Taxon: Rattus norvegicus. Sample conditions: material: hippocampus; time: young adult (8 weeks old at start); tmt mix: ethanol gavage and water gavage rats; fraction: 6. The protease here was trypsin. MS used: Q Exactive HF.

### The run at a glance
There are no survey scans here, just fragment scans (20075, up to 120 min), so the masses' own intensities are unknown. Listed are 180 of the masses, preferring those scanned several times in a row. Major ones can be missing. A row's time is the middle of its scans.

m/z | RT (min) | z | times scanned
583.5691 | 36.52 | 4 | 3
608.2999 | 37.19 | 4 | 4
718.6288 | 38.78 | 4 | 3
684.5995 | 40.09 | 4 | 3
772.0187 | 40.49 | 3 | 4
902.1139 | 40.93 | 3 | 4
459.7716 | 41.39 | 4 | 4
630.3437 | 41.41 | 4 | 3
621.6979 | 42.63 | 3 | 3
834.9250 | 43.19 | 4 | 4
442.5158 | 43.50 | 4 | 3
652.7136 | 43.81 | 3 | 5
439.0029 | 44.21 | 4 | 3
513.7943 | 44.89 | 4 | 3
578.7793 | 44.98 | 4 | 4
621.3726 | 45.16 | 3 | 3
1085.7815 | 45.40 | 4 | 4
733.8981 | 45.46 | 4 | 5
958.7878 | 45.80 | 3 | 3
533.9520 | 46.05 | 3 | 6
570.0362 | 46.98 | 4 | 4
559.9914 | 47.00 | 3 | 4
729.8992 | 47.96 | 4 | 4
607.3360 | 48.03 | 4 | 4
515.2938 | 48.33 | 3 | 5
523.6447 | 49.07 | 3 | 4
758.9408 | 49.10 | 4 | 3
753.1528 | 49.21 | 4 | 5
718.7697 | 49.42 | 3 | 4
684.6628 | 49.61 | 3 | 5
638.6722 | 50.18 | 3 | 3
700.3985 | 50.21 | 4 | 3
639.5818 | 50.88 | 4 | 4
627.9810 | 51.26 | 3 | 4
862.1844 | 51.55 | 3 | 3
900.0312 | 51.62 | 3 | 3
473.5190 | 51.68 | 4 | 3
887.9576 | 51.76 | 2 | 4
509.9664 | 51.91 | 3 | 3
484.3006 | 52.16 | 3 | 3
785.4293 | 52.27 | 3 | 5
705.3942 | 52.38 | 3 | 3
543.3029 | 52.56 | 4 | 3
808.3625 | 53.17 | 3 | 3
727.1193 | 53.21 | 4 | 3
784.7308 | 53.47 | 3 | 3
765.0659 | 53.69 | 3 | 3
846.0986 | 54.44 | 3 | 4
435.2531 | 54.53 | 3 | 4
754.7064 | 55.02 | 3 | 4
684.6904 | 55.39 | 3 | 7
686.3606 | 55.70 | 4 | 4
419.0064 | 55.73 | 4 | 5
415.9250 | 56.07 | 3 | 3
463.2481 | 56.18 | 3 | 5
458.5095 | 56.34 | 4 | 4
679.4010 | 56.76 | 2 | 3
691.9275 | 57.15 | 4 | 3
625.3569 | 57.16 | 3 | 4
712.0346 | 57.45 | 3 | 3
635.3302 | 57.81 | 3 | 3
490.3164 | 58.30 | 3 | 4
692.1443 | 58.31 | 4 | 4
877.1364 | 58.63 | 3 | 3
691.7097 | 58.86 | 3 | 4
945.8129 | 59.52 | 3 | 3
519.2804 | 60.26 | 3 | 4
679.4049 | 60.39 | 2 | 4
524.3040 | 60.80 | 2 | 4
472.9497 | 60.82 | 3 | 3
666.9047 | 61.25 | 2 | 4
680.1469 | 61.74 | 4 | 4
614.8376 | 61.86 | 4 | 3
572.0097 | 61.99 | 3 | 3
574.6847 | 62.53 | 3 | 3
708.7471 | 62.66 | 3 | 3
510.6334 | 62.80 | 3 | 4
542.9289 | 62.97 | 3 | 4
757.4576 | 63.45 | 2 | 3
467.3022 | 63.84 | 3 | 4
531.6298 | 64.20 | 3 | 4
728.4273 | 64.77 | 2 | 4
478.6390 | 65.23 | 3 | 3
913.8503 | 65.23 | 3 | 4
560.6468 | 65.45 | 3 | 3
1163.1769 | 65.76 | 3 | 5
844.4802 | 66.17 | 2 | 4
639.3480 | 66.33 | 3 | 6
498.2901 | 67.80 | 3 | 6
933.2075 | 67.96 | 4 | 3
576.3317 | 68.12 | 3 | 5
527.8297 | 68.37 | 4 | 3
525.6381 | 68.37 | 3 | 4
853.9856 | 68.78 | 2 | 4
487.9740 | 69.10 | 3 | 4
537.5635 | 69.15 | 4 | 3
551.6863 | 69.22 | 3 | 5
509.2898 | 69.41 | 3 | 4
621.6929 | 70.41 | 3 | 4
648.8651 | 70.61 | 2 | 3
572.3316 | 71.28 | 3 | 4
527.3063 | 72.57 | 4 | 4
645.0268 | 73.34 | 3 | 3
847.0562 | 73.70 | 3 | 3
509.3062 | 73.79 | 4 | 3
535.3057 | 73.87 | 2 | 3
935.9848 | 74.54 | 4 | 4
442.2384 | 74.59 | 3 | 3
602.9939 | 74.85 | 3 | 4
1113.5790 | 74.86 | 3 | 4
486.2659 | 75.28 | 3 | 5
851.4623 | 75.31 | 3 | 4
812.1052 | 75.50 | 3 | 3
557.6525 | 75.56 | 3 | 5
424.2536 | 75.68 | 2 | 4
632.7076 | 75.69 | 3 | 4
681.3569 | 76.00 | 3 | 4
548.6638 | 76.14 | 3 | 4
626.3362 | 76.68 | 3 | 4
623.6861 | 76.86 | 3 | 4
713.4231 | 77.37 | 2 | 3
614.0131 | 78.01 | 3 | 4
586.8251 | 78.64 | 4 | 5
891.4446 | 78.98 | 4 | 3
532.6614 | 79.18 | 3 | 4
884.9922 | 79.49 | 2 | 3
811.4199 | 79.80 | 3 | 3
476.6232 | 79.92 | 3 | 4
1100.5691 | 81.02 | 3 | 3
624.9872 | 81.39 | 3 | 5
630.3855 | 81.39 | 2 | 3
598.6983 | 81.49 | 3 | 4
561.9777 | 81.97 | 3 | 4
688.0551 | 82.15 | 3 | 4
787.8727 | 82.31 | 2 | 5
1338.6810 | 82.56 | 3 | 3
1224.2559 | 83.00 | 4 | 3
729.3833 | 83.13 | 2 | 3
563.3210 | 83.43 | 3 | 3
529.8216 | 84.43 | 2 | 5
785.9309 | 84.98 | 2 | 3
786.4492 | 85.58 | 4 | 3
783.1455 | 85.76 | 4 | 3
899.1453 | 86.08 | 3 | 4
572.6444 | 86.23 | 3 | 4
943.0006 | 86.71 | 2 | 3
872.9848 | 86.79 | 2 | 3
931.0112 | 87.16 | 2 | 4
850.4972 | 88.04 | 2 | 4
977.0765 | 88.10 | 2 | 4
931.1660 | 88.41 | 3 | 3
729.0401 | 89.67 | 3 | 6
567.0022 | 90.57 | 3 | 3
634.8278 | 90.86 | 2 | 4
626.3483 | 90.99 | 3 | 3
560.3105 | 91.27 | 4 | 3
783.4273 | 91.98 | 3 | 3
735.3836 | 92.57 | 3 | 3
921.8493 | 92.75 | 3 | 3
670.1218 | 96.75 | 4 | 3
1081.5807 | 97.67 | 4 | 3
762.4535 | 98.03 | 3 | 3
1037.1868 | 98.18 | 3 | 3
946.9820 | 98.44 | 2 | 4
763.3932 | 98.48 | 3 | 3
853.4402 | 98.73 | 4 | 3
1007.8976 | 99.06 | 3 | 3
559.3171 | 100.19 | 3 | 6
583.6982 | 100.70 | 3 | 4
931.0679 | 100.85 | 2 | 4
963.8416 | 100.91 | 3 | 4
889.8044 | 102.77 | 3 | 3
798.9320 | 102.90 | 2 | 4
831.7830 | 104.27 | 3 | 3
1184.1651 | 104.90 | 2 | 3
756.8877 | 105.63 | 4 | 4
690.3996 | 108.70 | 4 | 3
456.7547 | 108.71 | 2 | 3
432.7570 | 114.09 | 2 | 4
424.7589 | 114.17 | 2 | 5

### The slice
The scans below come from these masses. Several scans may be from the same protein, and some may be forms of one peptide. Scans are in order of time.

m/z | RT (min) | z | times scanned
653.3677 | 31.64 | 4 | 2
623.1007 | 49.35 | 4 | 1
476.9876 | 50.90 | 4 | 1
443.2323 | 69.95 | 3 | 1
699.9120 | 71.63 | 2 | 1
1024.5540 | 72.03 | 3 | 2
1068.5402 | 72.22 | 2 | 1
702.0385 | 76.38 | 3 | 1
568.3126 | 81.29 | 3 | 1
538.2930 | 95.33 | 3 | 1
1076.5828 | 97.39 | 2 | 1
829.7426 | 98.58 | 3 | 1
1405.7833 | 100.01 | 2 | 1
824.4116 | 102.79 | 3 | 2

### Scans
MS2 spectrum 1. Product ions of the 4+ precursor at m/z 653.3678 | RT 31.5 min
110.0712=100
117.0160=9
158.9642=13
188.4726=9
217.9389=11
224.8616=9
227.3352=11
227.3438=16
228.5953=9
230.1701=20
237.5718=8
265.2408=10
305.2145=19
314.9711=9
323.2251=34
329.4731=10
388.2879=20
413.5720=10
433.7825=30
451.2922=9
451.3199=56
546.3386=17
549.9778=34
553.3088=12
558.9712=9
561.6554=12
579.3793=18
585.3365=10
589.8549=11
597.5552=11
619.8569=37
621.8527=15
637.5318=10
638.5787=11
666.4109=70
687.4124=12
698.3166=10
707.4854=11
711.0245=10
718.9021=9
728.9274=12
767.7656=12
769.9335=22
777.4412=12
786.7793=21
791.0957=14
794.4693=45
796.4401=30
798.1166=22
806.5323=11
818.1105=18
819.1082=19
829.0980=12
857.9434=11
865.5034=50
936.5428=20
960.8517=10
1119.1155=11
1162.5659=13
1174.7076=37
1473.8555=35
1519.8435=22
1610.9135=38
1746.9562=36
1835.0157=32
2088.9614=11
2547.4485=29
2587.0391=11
Match: (tmtpro)-EK(tmtpro)PQM(ox)PTTHAAQSQK(tmtpro)
Probability correct: 99%
Alternatives: none found
From: Ubiquitin-associated protein 2 (Ubap2, A0A0G2JYI7)
Peaks accounted for:
| m/z | ion |
|---|---|
| 451.3199 | y1 |
| 579.3793 | y2 |
| 666.4109 | y3 |
| 794.4693 | y4 |
| 865.5034 | y5 |
| 936.5428 | y6 |
| 433.7825 | b2^2+ |
| 546.3386 | b4^2+ |
| 619.8569 | b5^2+ |
| 718.9021 | b7^2+ |
| 558.9712 | b9^3+ |
| 777.4412 | y4-NH3 |
| 1174.7076 | b5-CH4SO |
| 1473.8555 | b8-CH4SO |
| 1519.8435 | b8-H2O |
| 1610.9135 | b9-CH4SO |
| 110.0712 | Imm-H |
| 305.2145 | cleaved tag |

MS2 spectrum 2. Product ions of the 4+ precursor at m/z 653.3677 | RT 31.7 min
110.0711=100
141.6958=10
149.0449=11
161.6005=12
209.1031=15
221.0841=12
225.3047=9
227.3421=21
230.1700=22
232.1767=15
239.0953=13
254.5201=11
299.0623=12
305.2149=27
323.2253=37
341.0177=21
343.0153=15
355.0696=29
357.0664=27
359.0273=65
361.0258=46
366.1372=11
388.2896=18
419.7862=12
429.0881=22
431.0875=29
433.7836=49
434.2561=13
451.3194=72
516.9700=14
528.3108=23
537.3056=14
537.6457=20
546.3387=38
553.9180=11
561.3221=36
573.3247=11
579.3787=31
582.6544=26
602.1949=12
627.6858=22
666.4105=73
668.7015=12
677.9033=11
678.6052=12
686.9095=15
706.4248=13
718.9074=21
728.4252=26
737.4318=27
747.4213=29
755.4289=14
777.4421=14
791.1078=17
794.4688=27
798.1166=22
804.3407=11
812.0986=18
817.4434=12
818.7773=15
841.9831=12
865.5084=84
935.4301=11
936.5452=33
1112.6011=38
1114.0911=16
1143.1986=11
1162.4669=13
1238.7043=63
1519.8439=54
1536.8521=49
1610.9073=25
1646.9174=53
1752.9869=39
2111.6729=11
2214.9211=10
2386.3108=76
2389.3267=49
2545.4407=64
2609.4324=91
The same precursor as scan 1 and at about the same time. Shared peaks include that scan's b4^2+, b7^2+, y1, y2, y3, y4, y5 and y6.
Match: (tmtpro)-EK(tmtpro)PQM(ox)PTTHAAQSQK(tmtpro)
Probability correct: 99%
Alternatives: none found
From: Ubiquitin-associated protein 2 (Ubap2, A0A0G2JYI7)
Peaks accounted for:
| m/z | ion |
|---|---|
| 451.3194 | y1 |
| 579.3787 | y2 |
| 666.4105 | y3 |
| 794.4688 | y4 |
| 865.5084 | y5 |
| 936.5452 | y6 |
| 537.3056 | y7^2+ |
| 434.2561 | b1 |
| 433.7836 | b2^2+ |
| 546.3387 | b4^2+ |
| 1238.7043 | b5 |
| 718.9074 | b7^2+ |
| 582.6544 | b10^3+ |
| 777.4421 | y4-NH3 |
| 1519.8439 | b8-H2O |
| 1610.9073 | b9-CH4SO |
| 1752.9869 | b11-CH4SO |
| 110.0711 | Imm-H |
| 305.2149 | cleaved tag |

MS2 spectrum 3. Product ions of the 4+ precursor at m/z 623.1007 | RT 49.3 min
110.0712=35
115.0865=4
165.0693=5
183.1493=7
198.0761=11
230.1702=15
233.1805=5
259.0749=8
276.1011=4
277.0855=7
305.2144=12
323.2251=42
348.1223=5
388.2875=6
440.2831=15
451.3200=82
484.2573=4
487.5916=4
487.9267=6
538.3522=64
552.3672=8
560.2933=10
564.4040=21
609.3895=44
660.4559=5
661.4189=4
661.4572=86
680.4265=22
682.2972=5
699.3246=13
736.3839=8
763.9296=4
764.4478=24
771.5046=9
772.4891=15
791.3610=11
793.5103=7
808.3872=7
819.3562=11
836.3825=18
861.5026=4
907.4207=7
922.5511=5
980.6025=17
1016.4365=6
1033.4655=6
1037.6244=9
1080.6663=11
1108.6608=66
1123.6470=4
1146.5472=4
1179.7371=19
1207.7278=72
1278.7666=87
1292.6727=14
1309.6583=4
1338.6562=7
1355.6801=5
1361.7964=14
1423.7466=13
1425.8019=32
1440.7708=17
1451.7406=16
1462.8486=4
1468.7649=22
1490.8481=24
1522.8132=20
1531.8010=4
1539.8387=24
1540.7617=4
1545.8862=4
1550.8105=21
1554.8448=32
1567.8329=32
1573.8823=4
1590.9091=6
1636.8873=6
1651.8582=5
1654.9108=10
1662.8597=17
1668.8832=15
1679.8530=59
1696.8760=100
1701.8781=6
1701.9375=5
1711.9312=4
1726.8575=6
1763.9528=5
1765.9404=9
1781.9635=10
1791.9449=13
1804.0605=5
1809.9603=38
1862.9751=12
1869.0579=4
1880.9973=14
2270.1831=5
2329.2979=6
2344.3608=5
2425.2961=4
Match: (tmtpro)-QGMRPEHAGSLVELAASK(tmtpro)
Probability correct: 99%
Alternatives: none found
From: E3 ubiquitin-protein ligase UBR4 (Ubr4, Q2TL32)
Peaks accounted for:
| m/z | ion |
|---|---|
| 451.3200 | y1 |
| 538.3522 | y2 |
| 609.3895 | y3 |
| 680.4265 | y4 |
| 793.5103 | y5 |
| 922.5511 | y6 |
| 1278.7666 | y10 |
| 1869.0579 | y15 |
| 1355.6801 | b10 |
| 1468.7649 | b11 |
| 1567.8329 | b12 |
| 1696.8760 | b13 |
| 1809.9603 | b14 |
| 1880.9973 | b15 |
| 1338.6562 | b10-NH3 |
| 1451.7406 | b11-NH3 |
| 1550.8105 | b12-NH3 |
| 1679.8530 | b13-NH3 |
| 1791.9449 | b14-H2O |
| 1862.9751 | b15-H2O |
| 1440.7708 | a11 |
| 1539.8387 | a12 |
| 1668.8832 | a13 |
| 1781.9635 | a14 |
| 110.0712 | Imm-H |
| 305.2144 | cleaved tag |

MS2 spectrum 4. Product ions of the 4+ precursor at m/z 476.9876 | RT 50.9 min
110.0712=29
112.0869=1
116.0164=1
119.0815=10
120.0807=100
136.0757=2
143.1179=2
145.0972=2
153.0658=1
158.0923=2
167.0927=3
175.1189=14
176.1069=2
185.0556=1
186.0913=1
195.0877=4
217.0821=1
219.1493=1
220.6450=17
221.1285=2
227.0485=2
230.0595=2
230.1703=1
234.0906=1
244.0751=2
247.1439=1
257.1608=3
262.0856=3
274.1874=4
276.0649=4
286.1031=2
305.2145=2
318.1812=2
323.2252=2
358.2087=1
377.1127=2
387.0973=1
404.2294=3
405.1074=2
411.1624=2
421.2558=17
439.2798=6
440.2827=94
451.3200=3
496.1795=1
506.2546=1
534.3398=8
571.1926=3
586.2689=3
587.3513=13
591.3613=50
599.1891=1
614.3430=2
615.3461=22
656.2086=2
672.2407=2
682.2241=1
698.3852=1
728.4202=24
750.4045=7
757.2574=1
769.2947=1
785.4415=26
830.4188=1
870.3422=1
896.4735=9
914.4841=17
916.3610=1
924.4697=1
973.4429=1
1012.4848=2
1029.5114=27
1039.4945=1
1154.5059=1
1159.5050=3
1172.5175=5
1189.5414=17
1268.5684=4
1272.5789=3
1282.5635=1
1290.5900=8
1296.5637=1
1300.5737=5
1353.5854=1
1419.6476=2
Match: (tmtpro)-YFTC(cam)DEGHGIFVR
Probability correct: 99%
Alternatives: none found
From: Dynactin subunit 1 (Dctn1, P28023)
Peaks accounted for:
| m/z | ion |
|---|---|
| 175.1189 | y1 |
| 274.1874 | y2 |
| 421.2558 | y3 |
| 534.3398 | y4 |
| 591.3613 | y5 |
| 728.4202 | y6 |
| 785.4415 | y7 |
| 914.4841 | y8 |
| 1029.5114 | y9 |
| 1189.5414 | y10 |
| 1290.5900 | y11 |
| 615.3461 | b2 |
| 158.0923 | y1-NH3 |
| 257.1608 | y2-NH3 |
| 404.2294 | y3-NH3 |
| 896.4735 | y8-H2O |
| 1012.4848 | y9-NH3 |
| 506.2546 | y9-H2O^2+ |
| 1172.5175 | y10-NH3 |
| 586.2689 | y10-H2O^2+ |
| 1272.5789 | y11-H2O |
| 1419.6476 | y12-H2O |
| 698.3852 | b3-H2O |
| 973.4429 | b5-H2O |
| 1159.5050 | b7-H2O |
| 1296.5637 | b8-H2O |
| 1353.5854 | b9-H2O |
| 440.2827 | a1 |
| 587.3513 | a2 |
| 167.0927 | int GH-CO |
| 195.0877 | int GH |
| 219.1493 | int FV-CO |
| 234.0906 | int TC(cam)-CO |
| 244.0751 | int TC(cam)-H2O |
| 247.1439 | int FV |
| 262.0856 | int TC(cam) |
| 276.0649 | int C(cam)D |
| 318.1812 | int GIF |
| 377.1127 | int TC(cam)D |
| 387.0973 | int C(cam)DE-H2O |
| 405.1074 | int C(cam)DE |
| 110.0712 | Imm-H |
| 112.0869 | Imm-R-NH3 |
| 120.0807 | Imm-F |
| 136.0757 | Imm-Y |
| 305.2145 | cleaved tag |

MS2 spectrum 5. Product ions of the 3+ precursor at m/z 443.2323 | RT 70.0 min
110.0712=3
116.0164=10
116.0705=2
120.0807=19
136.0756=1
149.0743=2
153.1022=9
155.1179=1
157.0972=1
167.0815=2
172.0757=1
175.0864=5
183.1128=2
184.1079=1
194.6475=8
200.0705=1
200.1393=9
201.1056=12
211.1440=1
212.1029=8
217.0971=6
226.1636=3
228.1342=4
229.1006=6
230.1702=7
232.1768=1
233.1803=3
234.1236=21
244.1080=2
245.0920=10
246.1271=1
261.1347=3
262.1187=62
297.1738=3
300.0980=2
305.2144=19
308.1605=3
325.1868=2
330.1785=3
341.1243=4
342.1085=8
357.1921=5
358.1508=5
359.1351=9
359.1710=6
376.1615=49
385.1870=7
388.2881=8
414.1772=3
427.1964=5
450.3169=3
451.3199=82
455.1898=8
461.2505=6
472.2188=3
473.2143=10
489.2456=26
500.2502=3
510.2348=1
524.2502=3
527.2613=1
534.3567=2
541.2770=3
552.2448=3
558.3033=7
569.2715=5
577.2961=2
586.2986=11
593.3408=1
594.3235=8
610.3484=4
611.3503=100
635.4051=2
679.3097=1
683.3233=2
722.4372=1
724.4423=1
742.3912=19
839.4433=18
Match: NFNLPMC(cam)K(tmtpro)
Probability correct: 99%
Alternatives: none found
From: Succinyl-CoA:3-ketoacid coenzyme A transferase 1, mitochondrial (Oxct1, B2GV06)
Peaks accounted for:
| m/z | ion |
|---|---|
| 451.3199 | y1 |
| 226.1636 | y1^2+ |
| 611.3503 | y2 |
| 742.3912 | y3 |
| 839.4433 | y4 |
| 262.1187 | b2 |
| 376.1615 | b3 |
| 489.2456 | b4 |
| 586.2986 | b5 |
| 593.3408 | y2-H2O |
| 594.3235 | y2-NH3 |
| 244.1080 | b2-H2O |
| 245.0920 | b2-NH3 |
| 358.1508 | b3-H2O |
| 359.1351 | b3-NH3 |
| 472.2188 | b4-NH3 |
| 569.2715 | b5-NH3 |
| 234.1236 | a2 |
| 461.2505 | a4 |
| 558.3033 | a5 |
| 200.1393 | int NL-CO |
| 201.1056 | int PM-CO |
| 211.1440 | int LP |
| 228.1342 | int NL |
| 229.1006 | int PM |
| 325.1868 | int NLP |
| 120.0807 | Imm-F |
| 305.2144 | cleaved tag |

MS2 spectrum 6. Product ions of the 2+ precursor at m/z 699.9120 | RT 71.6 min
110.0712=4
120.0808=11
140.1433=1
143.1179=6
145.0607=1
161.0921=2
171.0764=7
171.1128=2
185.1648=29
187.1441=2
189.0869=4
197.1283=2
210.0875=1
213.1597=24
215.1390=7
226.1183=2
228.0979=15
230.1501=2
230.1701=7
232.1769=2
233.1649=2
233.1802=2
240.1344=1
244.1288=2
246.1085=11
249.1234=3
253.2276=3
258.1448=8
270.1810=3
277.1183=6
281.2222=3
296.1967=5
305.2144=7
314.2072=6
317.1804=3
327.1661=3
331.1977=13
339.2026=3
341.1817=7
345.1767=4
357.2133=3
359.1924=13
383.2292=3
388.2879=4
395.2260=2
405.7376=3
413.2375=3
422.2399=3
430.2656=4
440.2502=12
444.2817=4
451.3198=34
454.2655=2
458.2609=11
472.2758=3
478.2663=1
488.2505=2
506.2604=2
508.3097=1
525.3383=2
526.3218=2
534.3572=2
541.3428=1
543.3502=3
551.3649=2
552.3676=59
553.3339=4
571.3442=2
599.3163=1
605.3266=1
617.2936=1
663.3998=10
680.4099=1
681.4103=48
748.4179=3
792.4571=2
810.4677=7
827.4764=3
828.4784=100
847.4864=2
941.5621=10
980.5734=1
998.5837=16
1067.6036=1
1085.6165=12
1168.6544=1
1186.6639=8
Match: VLTSGIFETK(tmtpro)
Probability correct: 99%
Alternatives: none found
From: Guanine nucleotide-binding protein G(s) subunit alpha isoforms short (Gnas, P63095)
Peaks accounted for:
| m/z | ion |
|---|---|
| 451.3198 | y1 |
| 552.3676 | y2 |
| 681.4103 | y3 |
| 828.4784 | y4 |
| 941.5621 | y5 |
| 998.5837 | y6 |
| 1085.6165 | y7 |
| 1186.6639 | y8 |
| 213.1597 | b2 |
| 314.2072 | b3 |
| 458.2609 | b5 |
| 571.3442 | b6 |
| 534.3572 | y2-H2O |
| 663.3998 | y3-H2O |
| 810.4677 | y4-H2O |
| 980.5734 | y6-H2O |
| 1067.6036 | y7-H2O |
| 1168.6544 | y8-H2O |
| 296.1967 | b3-H2O |
| 383.2292 | b4-H2O |
| 440.2502 | b5-H2O |
| 553.3339 | b6-H2O |
| 185.1648 | a2 |
| 430.2656 | a5 |
| 543.3502 | a6 |
| 143.1179 | int GI-CO |
| 145.0607 | int SG |
| 161.0921 | int TS-CO |
| 171.0764 | int TS-H2O |
| 171.1128 | int GI |
| 187.1441 | int LT-CO |
| 189.0869 | int TS |
| 197.1283 | int LT-H2O |
| 215.1390 | int LT |
| 228.0979 | int TSG-H2O |
| 240.1344 | int SGI-H2O |
| 246.1085 | int TSG |
| 249.1234 | int FE-CO |
| 258.1448 | int SGI |
| 277.1183 | int FE |
| 359.1924 | int LTSG |
| 120.0808 | Imm-F |
| 305.2144 | cleaved tag |

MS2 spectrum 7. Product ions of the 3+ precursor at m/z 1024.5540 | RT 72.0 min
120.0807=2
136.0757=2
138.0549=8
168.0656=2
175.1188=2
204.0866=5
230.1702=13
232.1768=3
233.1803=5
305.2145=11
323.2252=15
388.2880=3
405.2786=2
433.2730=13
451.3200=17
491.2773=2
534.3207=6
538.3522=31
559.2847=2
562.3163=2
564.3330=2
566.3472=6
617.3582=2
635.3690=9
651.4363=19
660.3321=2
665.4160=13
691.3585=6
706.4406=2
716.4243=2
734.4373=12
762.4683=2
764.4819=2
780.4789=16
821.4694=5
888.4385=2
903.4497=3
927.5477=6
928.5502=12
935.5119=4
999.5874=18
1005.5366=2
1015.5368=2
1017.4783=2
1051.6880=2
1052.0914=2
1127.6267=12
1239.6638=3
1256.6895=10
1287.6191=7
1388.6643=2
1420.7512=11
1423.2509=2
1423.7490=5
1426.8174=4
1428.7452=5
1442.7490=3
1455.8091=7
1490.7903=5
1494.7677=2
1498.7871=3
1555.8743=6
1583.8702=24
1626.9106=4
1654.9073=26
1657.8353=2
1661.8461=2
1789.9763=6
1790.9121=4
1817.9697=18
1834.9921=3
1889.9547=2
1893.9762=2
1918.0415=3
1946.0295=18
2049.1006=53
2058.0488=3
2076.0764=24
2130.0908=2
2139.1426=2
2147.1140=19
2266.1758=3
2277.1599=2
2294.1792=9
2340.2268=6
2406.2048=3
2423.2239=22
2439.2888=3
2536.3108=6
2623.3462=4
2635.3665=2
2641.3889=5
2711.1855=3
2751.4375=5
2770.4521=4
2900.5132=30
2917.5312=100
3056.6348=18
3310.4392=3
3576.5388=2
Match: unidentified

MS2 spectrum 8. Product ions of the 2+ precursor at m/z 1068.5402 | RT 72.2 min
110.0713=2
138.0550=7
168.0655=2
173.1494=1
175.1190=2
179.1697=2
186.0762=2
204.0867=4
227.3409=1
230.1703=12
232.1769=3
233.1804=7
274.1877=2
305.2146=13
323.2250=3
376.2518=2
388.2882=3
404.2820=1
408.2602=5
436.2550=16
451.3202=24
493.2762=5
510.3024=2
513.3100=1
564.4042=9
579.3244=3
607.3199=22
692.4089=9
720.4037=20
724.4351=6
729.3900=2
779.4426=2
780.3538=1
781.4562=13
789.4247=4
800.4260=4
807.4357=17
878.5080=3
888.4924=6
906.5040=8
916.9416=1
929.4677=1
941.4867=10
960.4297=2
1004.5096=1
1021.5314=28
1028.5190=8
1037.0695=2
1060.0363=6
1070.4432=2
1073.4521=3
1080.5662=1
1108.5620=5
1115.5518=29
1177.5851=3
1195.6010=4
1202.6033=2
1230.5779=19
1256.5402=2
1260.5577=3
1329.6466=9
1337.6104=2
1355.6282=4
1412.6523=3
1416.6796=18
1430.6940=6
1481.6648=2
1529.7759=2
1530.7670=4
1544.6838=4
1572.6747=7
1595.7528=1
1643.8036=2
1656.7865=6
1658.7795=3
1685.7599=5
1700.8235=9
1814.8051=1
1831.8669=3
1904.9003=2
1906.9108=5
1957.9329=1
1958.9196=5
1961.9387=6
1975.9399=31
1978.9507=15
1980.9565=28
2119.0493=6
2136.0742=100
Match: (tmtpro)-MGNISVDSSC(cam)GC(cam)LK(tmtpro)
Probability correct: 99%
Alternatives: none found
From: Family with sequence similarity 185, member A (Fam185a, A0A8I6A565)
Peaks accounted for:
| m/z | ion |
|---|---|
| 451.3202 | y1 |
| 564.4042 | y2 |
| 724.4351 | y3 |
| 781.4562 | y4 |
| 941.4867 | y5 |
| 1028.5190 | y6 |
| 1115.5518 | y7 |
| 1230.5779 | y8 |
| 1329.6466 | y9 |
| 1416.6796 | y10 |
| 1529.7759 | y11 |
| 1643.8036 | y12 |
| 1700.8235 | y13 |
| 436.2550 | b1 |
| 493.2762 | b2 |
| 607.3199 | b3 |
| 720.4037 | b4 |
| 807.4357 | b5 |
| 906.5040 | b6 |
| 1021.5314 | b7 |
| 1108.5620 | b8 |
| 1195.6010 | b9 |
| 1355.6282 | b10 |
| 1412.6523 | b11 |
| 1572.6747 | b12 |
| 1685.7599 | b13 |
| 789.4247 | b5-H2O |
| 888.4924 | b6-H2O |
| 1004.5096 | b7-NH3 |
| 1177.5851 | b9-H2O |
| 1337.6104 | b10-H2O |
| 408.2602 | a1 |
| 579.3244 | a3 |
| 692.4089 | a4 |
| 779.4426 | a5 |
| 878.5080 | a6 |
| 1080.5662 | a8 |
| 1544.6838 | a12 |
| 1060.0363 | p-NH3^2+ |
| 2136.0742 | p |
| 305.2146 | cleaved tag |

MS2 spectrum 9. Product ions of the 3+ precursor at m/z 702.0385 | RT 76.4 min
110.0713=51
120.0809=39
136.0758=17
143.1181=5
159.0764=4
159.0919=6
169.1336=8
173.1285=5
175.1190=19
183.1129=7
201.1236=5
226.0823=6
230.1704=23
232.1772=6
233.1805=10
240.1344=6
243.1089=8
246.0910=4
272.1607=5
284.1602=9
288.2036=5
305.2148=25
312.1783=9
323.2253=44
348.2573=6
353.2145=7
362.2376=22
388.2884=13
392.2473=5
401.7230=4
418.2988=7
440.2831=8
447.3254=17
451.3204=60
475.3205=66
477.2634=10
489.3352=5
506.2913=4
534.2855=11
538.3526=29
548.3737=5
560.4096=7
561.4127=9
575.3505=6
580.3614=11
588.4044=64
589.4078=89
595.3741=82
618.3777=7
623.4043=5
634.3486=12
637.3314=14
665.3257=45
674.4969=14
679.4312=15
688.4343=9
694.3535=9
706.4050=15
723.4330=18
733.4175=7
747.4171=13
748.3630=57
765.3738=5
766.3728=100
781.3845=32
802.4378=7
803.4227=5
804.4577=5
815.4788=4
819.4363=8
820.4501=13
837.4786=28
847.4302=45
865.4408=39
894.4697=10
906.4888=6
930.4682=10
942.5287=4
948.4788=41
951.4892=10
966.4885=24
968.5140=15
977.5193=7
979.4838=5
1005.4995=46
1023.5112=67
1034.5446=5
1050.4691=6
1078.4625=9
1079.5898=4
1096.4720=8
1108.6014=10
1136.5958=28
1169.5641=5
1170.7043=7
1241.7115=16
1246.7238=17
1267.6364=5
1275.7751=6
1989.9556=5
Match: (tmtpro)-GDGMTVTGLMNQGSK(tmtpro)
Probability correct: 99%
Alternatives: none found
From: Family with sequence similarity 185, member A (Fam185a, A0A8I6A565)
Peaks accounted for:
| m/z | ion |
|---|---|
| 451.3204 | y1 |
| 538.3526 | y2 |
| 595.3741 | y3 |
| 723.4330 | y4 |
| 837.4786 | y5 |
| 968.5140 | y6 |
| 362.2376 | b1 |
| 477.2634 | b2 |
| 534.2855 | b3 |
| 665.3257 | b4 |
| 766.3728 | b5 |
| 865.4408 | b6 |
| 966.4885 | b7 |
| 1023.5112 | b8 |
| 1136.5958 | b9 |
| 1267.6364 | b10 |
| 706.4050 | y4-NH3 |
| 353.2145 | y4-H2O^2+ |
| 820.4501 | y5-NH3 |
| 951.4892 | y6-NH3 |
| 748.3630 | b5-H2O |
| 847.4302 | b6-H2O |
| 948.4788 | b7-H2O |
| 1005.4995 | b8-H2O |
| 506.2913 | a3 |
| 637.3314 | a4 |
| 1108.6014 | a9 |
| 159.0764 | int TG |
| 173.1285 | int TV-CO |
| 183.1129 | int TV-H2O |
| 201.1236 | int TV |
| 243.1089 | int NQ |
| 246.0910 | int MN |
| 272.1607 | int TGL |
| 305.2148 | cleaved tag |

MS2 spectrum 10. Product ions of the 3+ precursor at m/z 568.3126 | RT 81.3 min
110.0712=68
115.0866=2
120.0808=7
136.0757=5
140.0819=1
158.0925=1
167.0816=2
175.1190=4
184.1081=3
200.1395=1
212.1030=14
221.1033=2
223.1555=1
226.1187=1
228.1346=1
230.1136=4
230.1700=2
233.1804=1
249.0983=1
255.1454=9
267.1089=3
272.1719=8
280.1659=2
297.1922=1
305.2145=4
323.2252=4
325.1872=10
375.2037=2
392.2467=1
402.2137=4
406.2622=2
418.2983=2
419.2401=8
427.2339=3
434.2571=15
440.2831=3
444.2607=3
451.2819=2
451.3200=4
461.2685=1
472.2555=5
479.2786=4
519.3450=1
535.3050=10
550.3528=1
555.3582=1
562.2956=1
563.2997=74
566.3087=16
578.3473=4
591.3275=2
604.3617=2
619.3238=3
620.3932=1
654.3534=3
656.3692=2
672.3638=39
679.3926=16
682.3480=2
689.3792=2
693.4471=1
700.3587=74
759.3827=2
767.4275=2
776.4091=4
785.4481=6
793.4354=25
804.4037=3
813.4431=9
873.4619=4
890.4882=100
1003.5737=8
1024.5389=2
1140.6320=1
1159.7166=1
Match: (tmtpro)-EEHLPNLFFPR
Probability correct: 99%
Alternatives: none found
From: Olfactomedin-like protein 1 (Olfml1, Q66H86)
Peaks accounted for:
| m/z | ion |
|---|---|
| 175.1190 | y1 |
| 272.1719 | y2 |
| 419.2401 | y3 |
| 566.3087 | y4 |
| 679.3926 | y5 |
| 793.4354 | y6 |
| 890.4882 | y7 |
| 1003.5737 | y8 |
| 1140.6320 | y9 |
| 434.2571 | b1 |
| 563.2997 | b2 |
| 700.3587 | b3 |
| 813.4431 | b4 |
| 1024.5389 | b6 |
| 158.0925 | y1-NH3 |
| 255.1454 | y2-NH3 |
| 402.2137 | y3-NH3 |
| 776.4091 | y6-NH3 |
| 873.4619 | y7-NH3 |
| 682.3480 | b3-H2O |
| 406.2622 | a1 |
| 535.3050 | a2 |
| 672.3638 | a3 |
| 785.4481 | a4 |
| 184.1081 | int PN-CO |
| 200.1395 | int NL-CO |
| 212.1030 | int PN |
| 228.1346 | int NL |
| 249.0983 | int EH-H2O |
| 267.1089 | int EH |
| 325.1872 | int LPN |
| 375.2037 | int NLF |
| 472.2555 | int PNLF |
| 619.3238 | int PNLFF |
| 110.0712 | Imm-H |
| 120.0808 | Imm-F |
| 305.2145 | cleaved tag |

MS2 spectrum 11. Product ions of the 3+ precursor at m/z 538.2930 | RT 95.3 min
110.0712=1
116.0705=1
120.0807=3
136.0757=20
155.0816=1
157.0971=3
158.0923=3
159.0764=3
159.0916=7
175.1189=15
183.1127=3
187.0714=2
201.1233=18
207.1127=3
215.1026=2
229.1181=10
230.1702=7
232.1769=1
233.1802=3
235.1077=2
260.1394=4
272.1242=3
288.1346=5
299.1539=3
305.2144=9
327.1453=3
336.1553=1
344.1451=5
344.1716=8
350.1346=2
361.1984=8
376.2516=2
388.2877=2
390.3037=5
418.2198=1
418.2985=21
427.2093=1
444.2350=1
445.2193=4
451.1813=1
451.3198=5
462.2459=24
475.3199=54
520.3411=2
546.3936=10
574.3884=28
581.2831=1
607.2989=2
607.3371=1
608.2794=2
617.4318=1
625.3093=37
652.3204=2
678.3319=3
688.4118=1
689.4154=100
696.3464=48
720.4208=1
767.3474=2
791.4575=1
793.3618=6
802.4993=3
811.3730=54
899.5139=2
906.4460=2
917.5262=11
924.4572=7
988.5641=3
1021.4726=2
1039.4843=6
Match: (tmtpro)-LGVDLDAYTWR
Probability correct: 99%
Alternatives: none found
From: Trifunctional purine biosynthetic protein adenosine-3 (Gart, A6JLG8)
Peaks accounted for:
| m/z | ion |
|---|---|
| 175.1189 | y1 |
| 361.1984 | y2 |
| 462.2459 | y3 |
| 625.3093 | y4 |
| 696.3464 | y5 |
| 811.3730 | y6 |
| 924.4572 | y7 |
| 1039.4843 | y8 |
| 418.2985 | b1 |
| 475.3199 | b2 |
| 574.3884 | b3 |
| 689.4154 | b4 |
| 802.4993 | b5 |
| 917.5262 | b6 |
| 988.5641 | b7 |
| 158.0923 | y1-NH3 |
| 344.1716 | y2-NH3 |
| 444.2350 | y3-H2O |
| 445.2193 | y3-NH3 |
| 607.2989 | y4-H2O |
| 608.2794 | y4-NH3 |
| 678.3319 | y5-H2O |
| 793.3618 | y6-H2O |
| 906.4460 | y7-H2O |
| 1021.4726 | y8-H2O |
| 899.5139 | b6-H2O |
| 390.3037 | a1 |
| 546.3936 | a3 |
| 157.0971 | int GV |
| 159.0764 | int DA-CO |
| 187.0714 | int DA |
| 201.1233 | int DL-CO |
| 207.1127 | int AY-CO |
| 215.1026 | int VD |
| 229.1181 | int DL |
| 235.1077 | int AY |
| 260.1394 | int TW-CO |
| 272.1242 | int GVD |
| 288.1346 | int TW |
| 336.1553 | int AYT |
| 344.1451 | int DLD |
| 350.1346 | int DAY |
| 451.1813 | int DAYT |
| 136.0757 | Imm-Y |
| 159.0916 | Imm-W |
| 305.2144 | cleaved tag |

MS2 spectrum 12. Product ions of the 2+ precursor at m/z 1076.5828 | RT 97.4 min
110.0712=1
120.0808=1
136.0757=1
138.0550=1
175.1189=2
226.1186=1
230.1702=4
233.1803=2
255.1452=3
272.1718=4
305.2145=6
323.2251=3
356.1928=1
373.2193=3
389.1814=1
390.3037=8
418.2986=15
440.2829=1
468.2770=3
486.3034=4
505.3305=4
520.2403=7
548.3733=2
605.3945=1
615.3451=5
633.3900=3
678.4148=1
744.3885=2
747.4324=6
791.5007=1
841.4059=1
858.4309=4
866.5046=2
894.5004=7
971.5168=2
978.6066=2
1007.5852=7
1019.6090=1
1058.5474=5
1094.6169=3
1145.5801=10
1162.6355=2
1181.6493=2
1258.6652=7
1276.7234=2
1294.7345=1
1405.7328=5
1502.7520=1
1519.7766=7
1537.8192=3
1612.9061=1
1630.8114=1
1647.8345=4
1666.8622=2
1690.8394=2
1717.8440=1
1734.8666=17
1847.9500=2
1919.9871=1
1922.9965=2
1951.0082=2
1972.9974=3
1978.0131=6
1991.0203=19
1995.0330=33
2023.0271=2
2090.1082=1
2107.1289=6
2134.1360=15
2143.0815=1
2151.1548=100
Match: (tmtpro)-ISQNFLSSINEEITPR
Probability correct: 99%
Alternatives: none found
From: Breakpoint cluster region protein (Bcr, F1LXF1)
Peaks accounted for:
| m/z | ion |
|---|---|
| 175.1189 | y1 |
| 272.1718 | y2 |
| 373.2193 | y3 |
| 486.3034 | y4 |
| 615.3451 | y5 |
| 744.3885 | y6 |
| 858.4309 | y7 |
| 971.5168 | y8 |
| 1058.5474 | y9 |
| 1145.5801 | y10 |
| 1258.6652 | y11 |
| 1405.7328 | y12 |
| 1519.7766 | y13 |
| 1647.8345 | y14 |
| 1734.8666 | y15 |
| 418.2986 | b1 |
| 505.3305 | b2 |
| 633.3900 | b3 |
| 747.4324 | b4 |
| 894.5004 | b5 |
| 1007.5852 | b6 |
| 1094.6169 | b7 |
| 1181.6493 | b8 |
| 1294.7345 | b9 |
| 1537.8192 | b11 |
| 1666.8622 | b12 |
| 255.1452 | y2-NH3 |
| 356.1928 | y3-NH3 |
| 841.4059 | y7-NH3 |
| 1502.7520 | y13-NH3 |
| 1630.8114 | y14-NH3 |
| 1717.8440 | y15-NH3 |
| 1276.7234 | b9-H2O |
| 390.3037 | a1 |
| 605.3945 | a3 |
| 866.5046 | a5 |
| 120.0808 | Imm-F |
| 305.2145 | cleaved tag |

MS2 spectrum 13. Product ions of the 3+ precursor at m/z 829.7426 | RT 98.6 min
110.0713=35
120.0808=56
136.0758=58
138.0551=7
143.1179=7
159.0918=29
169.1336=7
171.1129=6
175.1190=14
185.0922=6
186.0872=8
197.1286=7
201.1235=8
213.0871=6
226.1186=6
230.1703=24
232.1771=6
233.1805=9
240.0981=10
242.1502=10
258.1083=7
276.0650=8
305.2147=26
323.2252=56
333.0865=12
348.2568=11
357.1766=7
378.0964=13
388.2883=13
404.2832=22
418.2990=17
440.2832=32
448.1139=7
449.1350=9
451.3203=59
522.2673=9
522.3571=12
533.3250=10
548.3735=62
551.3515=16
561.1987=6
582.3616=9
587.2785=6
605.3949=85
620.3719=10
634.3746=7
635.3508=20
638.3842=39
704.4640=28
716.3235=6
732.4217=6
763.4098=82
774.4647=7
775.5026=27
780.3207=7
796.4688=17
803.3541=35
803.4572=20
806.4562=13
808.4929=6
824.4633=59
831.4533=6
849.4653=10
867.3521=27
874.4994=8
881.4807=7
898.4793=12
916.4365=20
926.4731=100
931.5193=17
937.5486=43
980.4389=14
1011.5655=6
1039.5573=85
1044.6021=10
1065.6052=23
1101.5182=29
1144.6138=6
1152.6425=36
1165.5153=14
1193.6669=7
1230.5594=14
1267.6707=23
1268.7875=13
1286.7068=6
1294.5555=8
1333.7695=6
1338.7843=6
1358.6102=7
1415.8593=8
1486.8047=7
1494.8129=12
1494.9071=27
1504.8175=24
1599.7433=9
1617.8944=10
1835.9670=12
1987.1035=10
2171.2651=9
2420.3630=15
Match: (tmtpro)-VFSWLQQEGQLSEEEM(ox)AR
Probability correct: 99%
Alternatives: none found
From: Trifunctional purine biosynthetic protein adenosine-3 (Gart, A6JLG8)
Peaks accounted for:
| m/z | ion |
|---|---|
| 175.1190 | y1 |
| 780.3207 | y6 |
| 867.3521 | y7 |
| 980.4389 | y8 |
| 1165.5153 | y10 |
| 1294.5555 | y11 |
| 404.2832 | b1 |
| 551.3515 | b2 |
| 638.3842 | b3 |
| 824.4633 | b4 |
| 937.5486 | b5 |
| 1065.6052 | b6 |
| 1193.6669 | b7 |
| 587.2785 | y5-CH4SO |
| 716.3235 | y6-CH4SO |
| 803.3541 | y7-CH4SO |
| 916.4365 | y8-CH4SO |
| 1101.5182 | y10-CH4SO |
| 1230.5594 | y11-CH4SO |
| 620.3719 | b3-H2O |
| 806.4562 | b4-H2O |
| 796.4688 | a4 |
| 120.0808 | Imm-F |
| 159.0918 | Imm-W |
| 305.2147 | cleaved tag |

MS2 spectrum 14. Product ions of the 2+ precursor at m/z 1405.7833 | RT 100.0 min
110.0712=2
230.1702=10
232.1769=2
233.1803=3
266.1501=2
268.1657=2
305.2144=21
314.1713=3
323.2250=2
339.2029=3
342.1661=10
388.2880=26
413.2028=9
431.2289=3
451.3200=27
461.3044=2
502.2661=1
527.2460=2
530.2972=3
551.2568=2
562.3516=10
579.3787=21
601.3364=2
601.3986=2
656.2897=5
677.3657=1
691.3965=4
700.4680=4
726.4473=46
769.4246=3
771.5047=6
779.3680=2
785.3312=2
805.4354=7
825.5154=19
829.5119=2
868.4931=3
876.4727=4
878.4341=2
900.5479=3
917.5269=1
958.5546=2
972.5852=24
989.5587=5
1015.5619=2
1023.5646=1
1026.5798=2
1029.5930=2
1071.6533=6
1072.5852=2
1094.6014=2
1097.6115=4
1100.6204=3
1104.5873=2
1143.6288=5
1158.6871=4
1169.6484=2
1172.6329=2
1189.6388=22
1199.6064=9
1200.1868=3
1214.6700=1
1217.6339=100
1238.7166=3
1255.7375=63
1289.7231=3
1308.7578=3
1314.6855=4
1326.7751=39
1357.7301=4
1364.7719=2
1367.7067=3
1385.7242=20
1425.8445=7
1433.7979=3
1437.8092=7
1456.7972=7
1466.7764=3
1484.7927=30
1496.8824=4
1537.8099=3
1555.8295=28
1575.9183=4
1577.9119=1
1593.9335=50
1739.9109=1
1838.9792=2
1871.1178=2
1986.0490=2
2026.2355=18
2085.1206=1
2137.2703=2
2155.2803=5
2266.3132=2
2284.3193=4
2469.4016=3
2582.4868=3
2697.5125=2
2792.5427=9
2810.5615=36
Match: (ac)-ADLANEEK(tmtpro)PAVAPSVFVFQK(tmtpro)
Probability correct: 99%
Alternatives: none found
From: Ran-binding protein 3 (rCG_44996, A6KQV6)
Peaks accounted for:
| m/z | ion |
|---|---|
| 451.3200 | y1 |
| 579.3787 | y2 |
| 726.4473 | y3 |
| 825.5154 | y4 |
| 972.5852 | y5 |
| 1071.6533 | y6 |
| 1158.6871 | y7 |
| 1255.7375 | y8 |
| 1326.7751 | y9 |
| 1425.8445 | y10 |
| 1496.8824 | y11 |
| 1593.9335 | y12 |
| 2026.2355 | y13 |
| 2155.2803 | y14 |
| 2284.3193 | y15 |
| 2469.4016 | y17 |
| 2582.4868 | y18 |
| 2697.5125 | y19 |
| 342.1661 | b3 |
| 413.2028 | b4 |
| 527.2460 | b5 |
| 656.2897 | b6 |
| 785.3312 | b7 |
| 1217.6339 | b8 |
| 1314.6855 | b9 |
| 1385.7242 | b10 |
| 1484.7927 | b11 |
| 1555.8295 | b12 |
| 1739.9109 | b14 |
| 1838.9792 | b15 |
| 1986.0490 | b16 |
| 2085.1206 | b17 |
| 562.3516 | y2-NH3 |
| 1238.7166 | y8-NH3 |
| 1308.7578 | y9-H2O |
| 1575.9183 | y12-H2O |
| 2137.2703 | y14-H2O |
| 2266.3132 | y15-H2O |
| 1367.7067 | b10-H2O |
| 1466.7764 | b11-H2O |
| 1537.8099 | b12-H2O |
| 314.1713 | a3 |
| 1189.6388 | a8 |
| 1357.7301 | a10 |
| 1456.7972 | a11 |
| 2810.5615 | p |
| 268.1657 | int PAV |
| 339.2029 | int PAVA |
| 431.2289 | int PSVF |
| 530.2972 | int PSVFV |
| 601.3986 | int K(tmtpro)PA |
| 677.3657 | int PSVFVF |
| 691.3965 | int EEK(tmtpro) |
| 700.4680 | int K(tmtpro)PAV |
| 805.4354 | int NEEK(tmtpro) |
| 305.2144 | cleaved tag |

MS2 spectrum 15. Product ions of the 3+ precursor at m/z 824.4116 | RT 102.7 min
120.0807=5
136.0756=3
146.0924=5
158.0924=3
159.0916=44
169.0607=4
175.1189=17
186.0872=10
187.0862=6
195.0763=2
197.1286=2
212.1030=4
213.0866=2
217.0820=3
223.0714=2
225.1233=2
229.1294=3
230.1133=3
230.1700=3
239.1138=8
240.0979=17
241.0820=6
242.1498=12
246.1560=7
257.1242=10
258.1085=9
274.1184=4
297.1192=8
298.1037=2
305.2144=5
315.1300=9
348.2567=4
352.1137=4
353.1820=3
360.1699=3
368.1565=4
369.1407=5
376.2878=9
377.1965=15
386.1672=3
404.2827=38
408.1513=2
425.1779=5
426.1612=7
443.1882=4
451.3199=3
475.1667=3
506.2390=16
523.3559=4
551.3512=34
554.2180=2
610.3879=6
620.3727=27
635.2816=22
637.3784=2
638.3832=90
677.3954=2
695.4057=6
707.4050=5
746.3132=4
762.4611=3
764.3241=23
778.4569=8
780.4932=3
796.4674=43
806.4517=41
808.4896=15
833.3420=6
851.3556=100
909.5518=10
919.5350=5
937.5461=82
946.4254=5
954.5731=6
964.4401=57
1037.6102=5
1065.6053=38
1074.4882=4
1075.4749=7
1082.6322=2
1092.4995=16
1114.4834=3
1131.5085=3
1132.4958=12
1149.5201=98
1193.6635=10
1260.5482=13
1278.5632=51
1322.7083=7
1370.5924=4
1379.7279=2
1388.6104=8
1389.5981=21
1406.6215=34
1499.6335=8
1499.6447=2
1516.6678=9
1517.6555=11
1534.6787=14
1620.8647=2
Compared with scan 13, the neutral mass is about 15.99 Da lighter. Recurring here: that scan's b1, b2, b3, b5, b6, b7 and y1. Shifted by that mass: that scan's y6 to 764.3241, y7 to 851.3556, y8 to 964.4401, y10 to 1149.5201, y11 to 1278.5632.
Match: (tmtpro)-VFSWLQQEGQLSEEEMAR
Probability correct: 99%
Alternatives: none found
From: Trifunctional purine biosynthetic protein adenosine-3 (Gart, A6JLG8)
Peaks accounted for:
| m/z | ion |
|---|---|
| 175.1189 | y1 |
| 246.1560 | y2 |
| 377.1965 | y3 |
| 506.2390 | y4 |
| 635.2816 | y5 |
| 764.3241 | y6 |
| 851.3556 | y7 |
| 964.4401 | y8 |
| 1092.4995 | y9 |
| 1149.5201 | y10 |
| 1278.5632 | y11 |
| 1406.6215 | y12 |
| 1534.6787 | y13 |
| 404.2827 | b1 |
| 551.3512 | b2 |
| 638.3832 | b3 |
| 937.5461 | b5 |
| 1065.6053 | b6 |
| 1193.6635 | b7 |
| 1322.7083 | b8 |
| 1379.7279 | b9 |
| 1620.8647 | b11 |
| 158.0924 | y1-NH3 |
| 229.1294 | y2-NH3 |
| 360.1699 | y3-NH3 |
| 746.3132 | y6-H2O |
| 833.3420 | y7-H2O |
| 946.4254 | y8-H2O |
| 1074.4882 | y9-H2O |
| 1075.4749 | y9-NH3 |
| 1131.5085 | y10-H2O |
| 1132.4958 | y10-NH3 |
| 1260.5482 | y11-H2O |
| 1388.6104 | y12-H2O |
| 1389.5981 | y12-NH3 |
| 1516.6678 | y13-H2O |
| 1517.6555 | y13-NH3 |
| 620.3727 | b3-H2O |
| 806.4517 | b4-H2O |
| 919.5350 | b5-H2O |
| 376.2878 | a1 |
| 523.3559 | a2 |
| 610.3879 | a3 |
| 909.5518 | a5 |
| 1037.6102 | a6 |
| 186.0872 | int GQ |
| 217.0820 | int SE |
| 230.1133 | int QE-CO |
| 240.0979 | int QE-H2O |
| 242.1498 | int LQ |
| 257.1242 | int QQ |
| 258.1085 | int QE |
| 274.1184 | int SW |
| 297.1192 | int QEG-H2O |
| 315.1300 | int QEG |
| 368.1565 | int QQE-H2O |
| 386.1672 | int QQE |
| 443.1882 | int QQEG |
| 475.1667 | int SEEE |
| 120.0807 | Imm-F |
| 159.0916 | Imm-W |
| 305.2144 | cleaved tag |

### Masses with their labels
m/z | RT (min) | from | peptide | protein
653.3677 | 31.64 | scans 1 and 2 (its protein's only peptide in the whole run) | (tmtpro)-EK(tmtpro)PQM(ox)PTTHAAQSQK(tmtpro) | Ubap2 (rests on one peptide)
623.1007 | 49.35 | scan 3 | (tmtpro)-QGMRPEHAGSLVELAASK(tmtpro) | Ubr4
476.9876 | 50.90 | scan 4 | (tmtpro)-YFTC(cam)DEGHGIFVR | Dctn1
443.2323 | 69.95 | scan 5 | NFNLPMC(cam)K(tmtpro) | Oxct1
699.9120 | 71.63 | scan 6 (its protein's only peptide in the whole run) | VLTSGIFETK(tmtpro) | Gnas (rests on one peptide)
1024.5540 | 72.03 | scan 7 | no label | -
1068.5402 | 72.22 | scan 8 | (tmtpro)-MGNISVDSSC(cam)GC(cam)LK(tmtpro) | Fam185a
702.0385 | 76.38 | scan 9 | (tmtpro)-GDGMTVTGLMNQGSK(tmtpro) | Fam185a
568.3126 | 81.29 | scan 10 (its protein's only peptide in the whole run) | (tmtpro)-EEHLPNLFFPR | Olfml1 (rests on one peptide)
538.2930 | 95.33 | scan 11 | (tmtpro)-LGVDLDAYTWR | Gart
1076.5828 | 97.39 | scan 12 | (tmtpro)-ISQNFLSSINEEITPR | Bcr
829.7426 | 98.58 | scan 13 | (tmtpro)-VFSWLQQEGQLSEEEM(ox)AR | Gart
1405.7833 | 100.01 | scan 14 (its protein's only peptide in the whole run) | (ac)-ADLANEEK(tmtpro)PAVAPSVFVFQK(tmtpro) | Ran-binding protein 3 (A6KQV6) (rests on one peptide)
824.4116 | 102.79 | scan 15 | (tmtpro)-VFSWLQQEGQLSEEEMAR | Gart

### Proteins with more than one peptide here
- Scans 8 and 9: 2 peptides of Family with sequence similarity 185, member A (Fam185a, A0A8I6A565). These scans cover residues 259-272 and 335-349 of its 378 residues.
- Scans 11, 13 and 15: 2 peptides of Trifunctional purine biosynthetic protein adenosine-3 (Gart, A6JLG8). These scans cover residues 698-708 and 712-729 of its 1010 residues.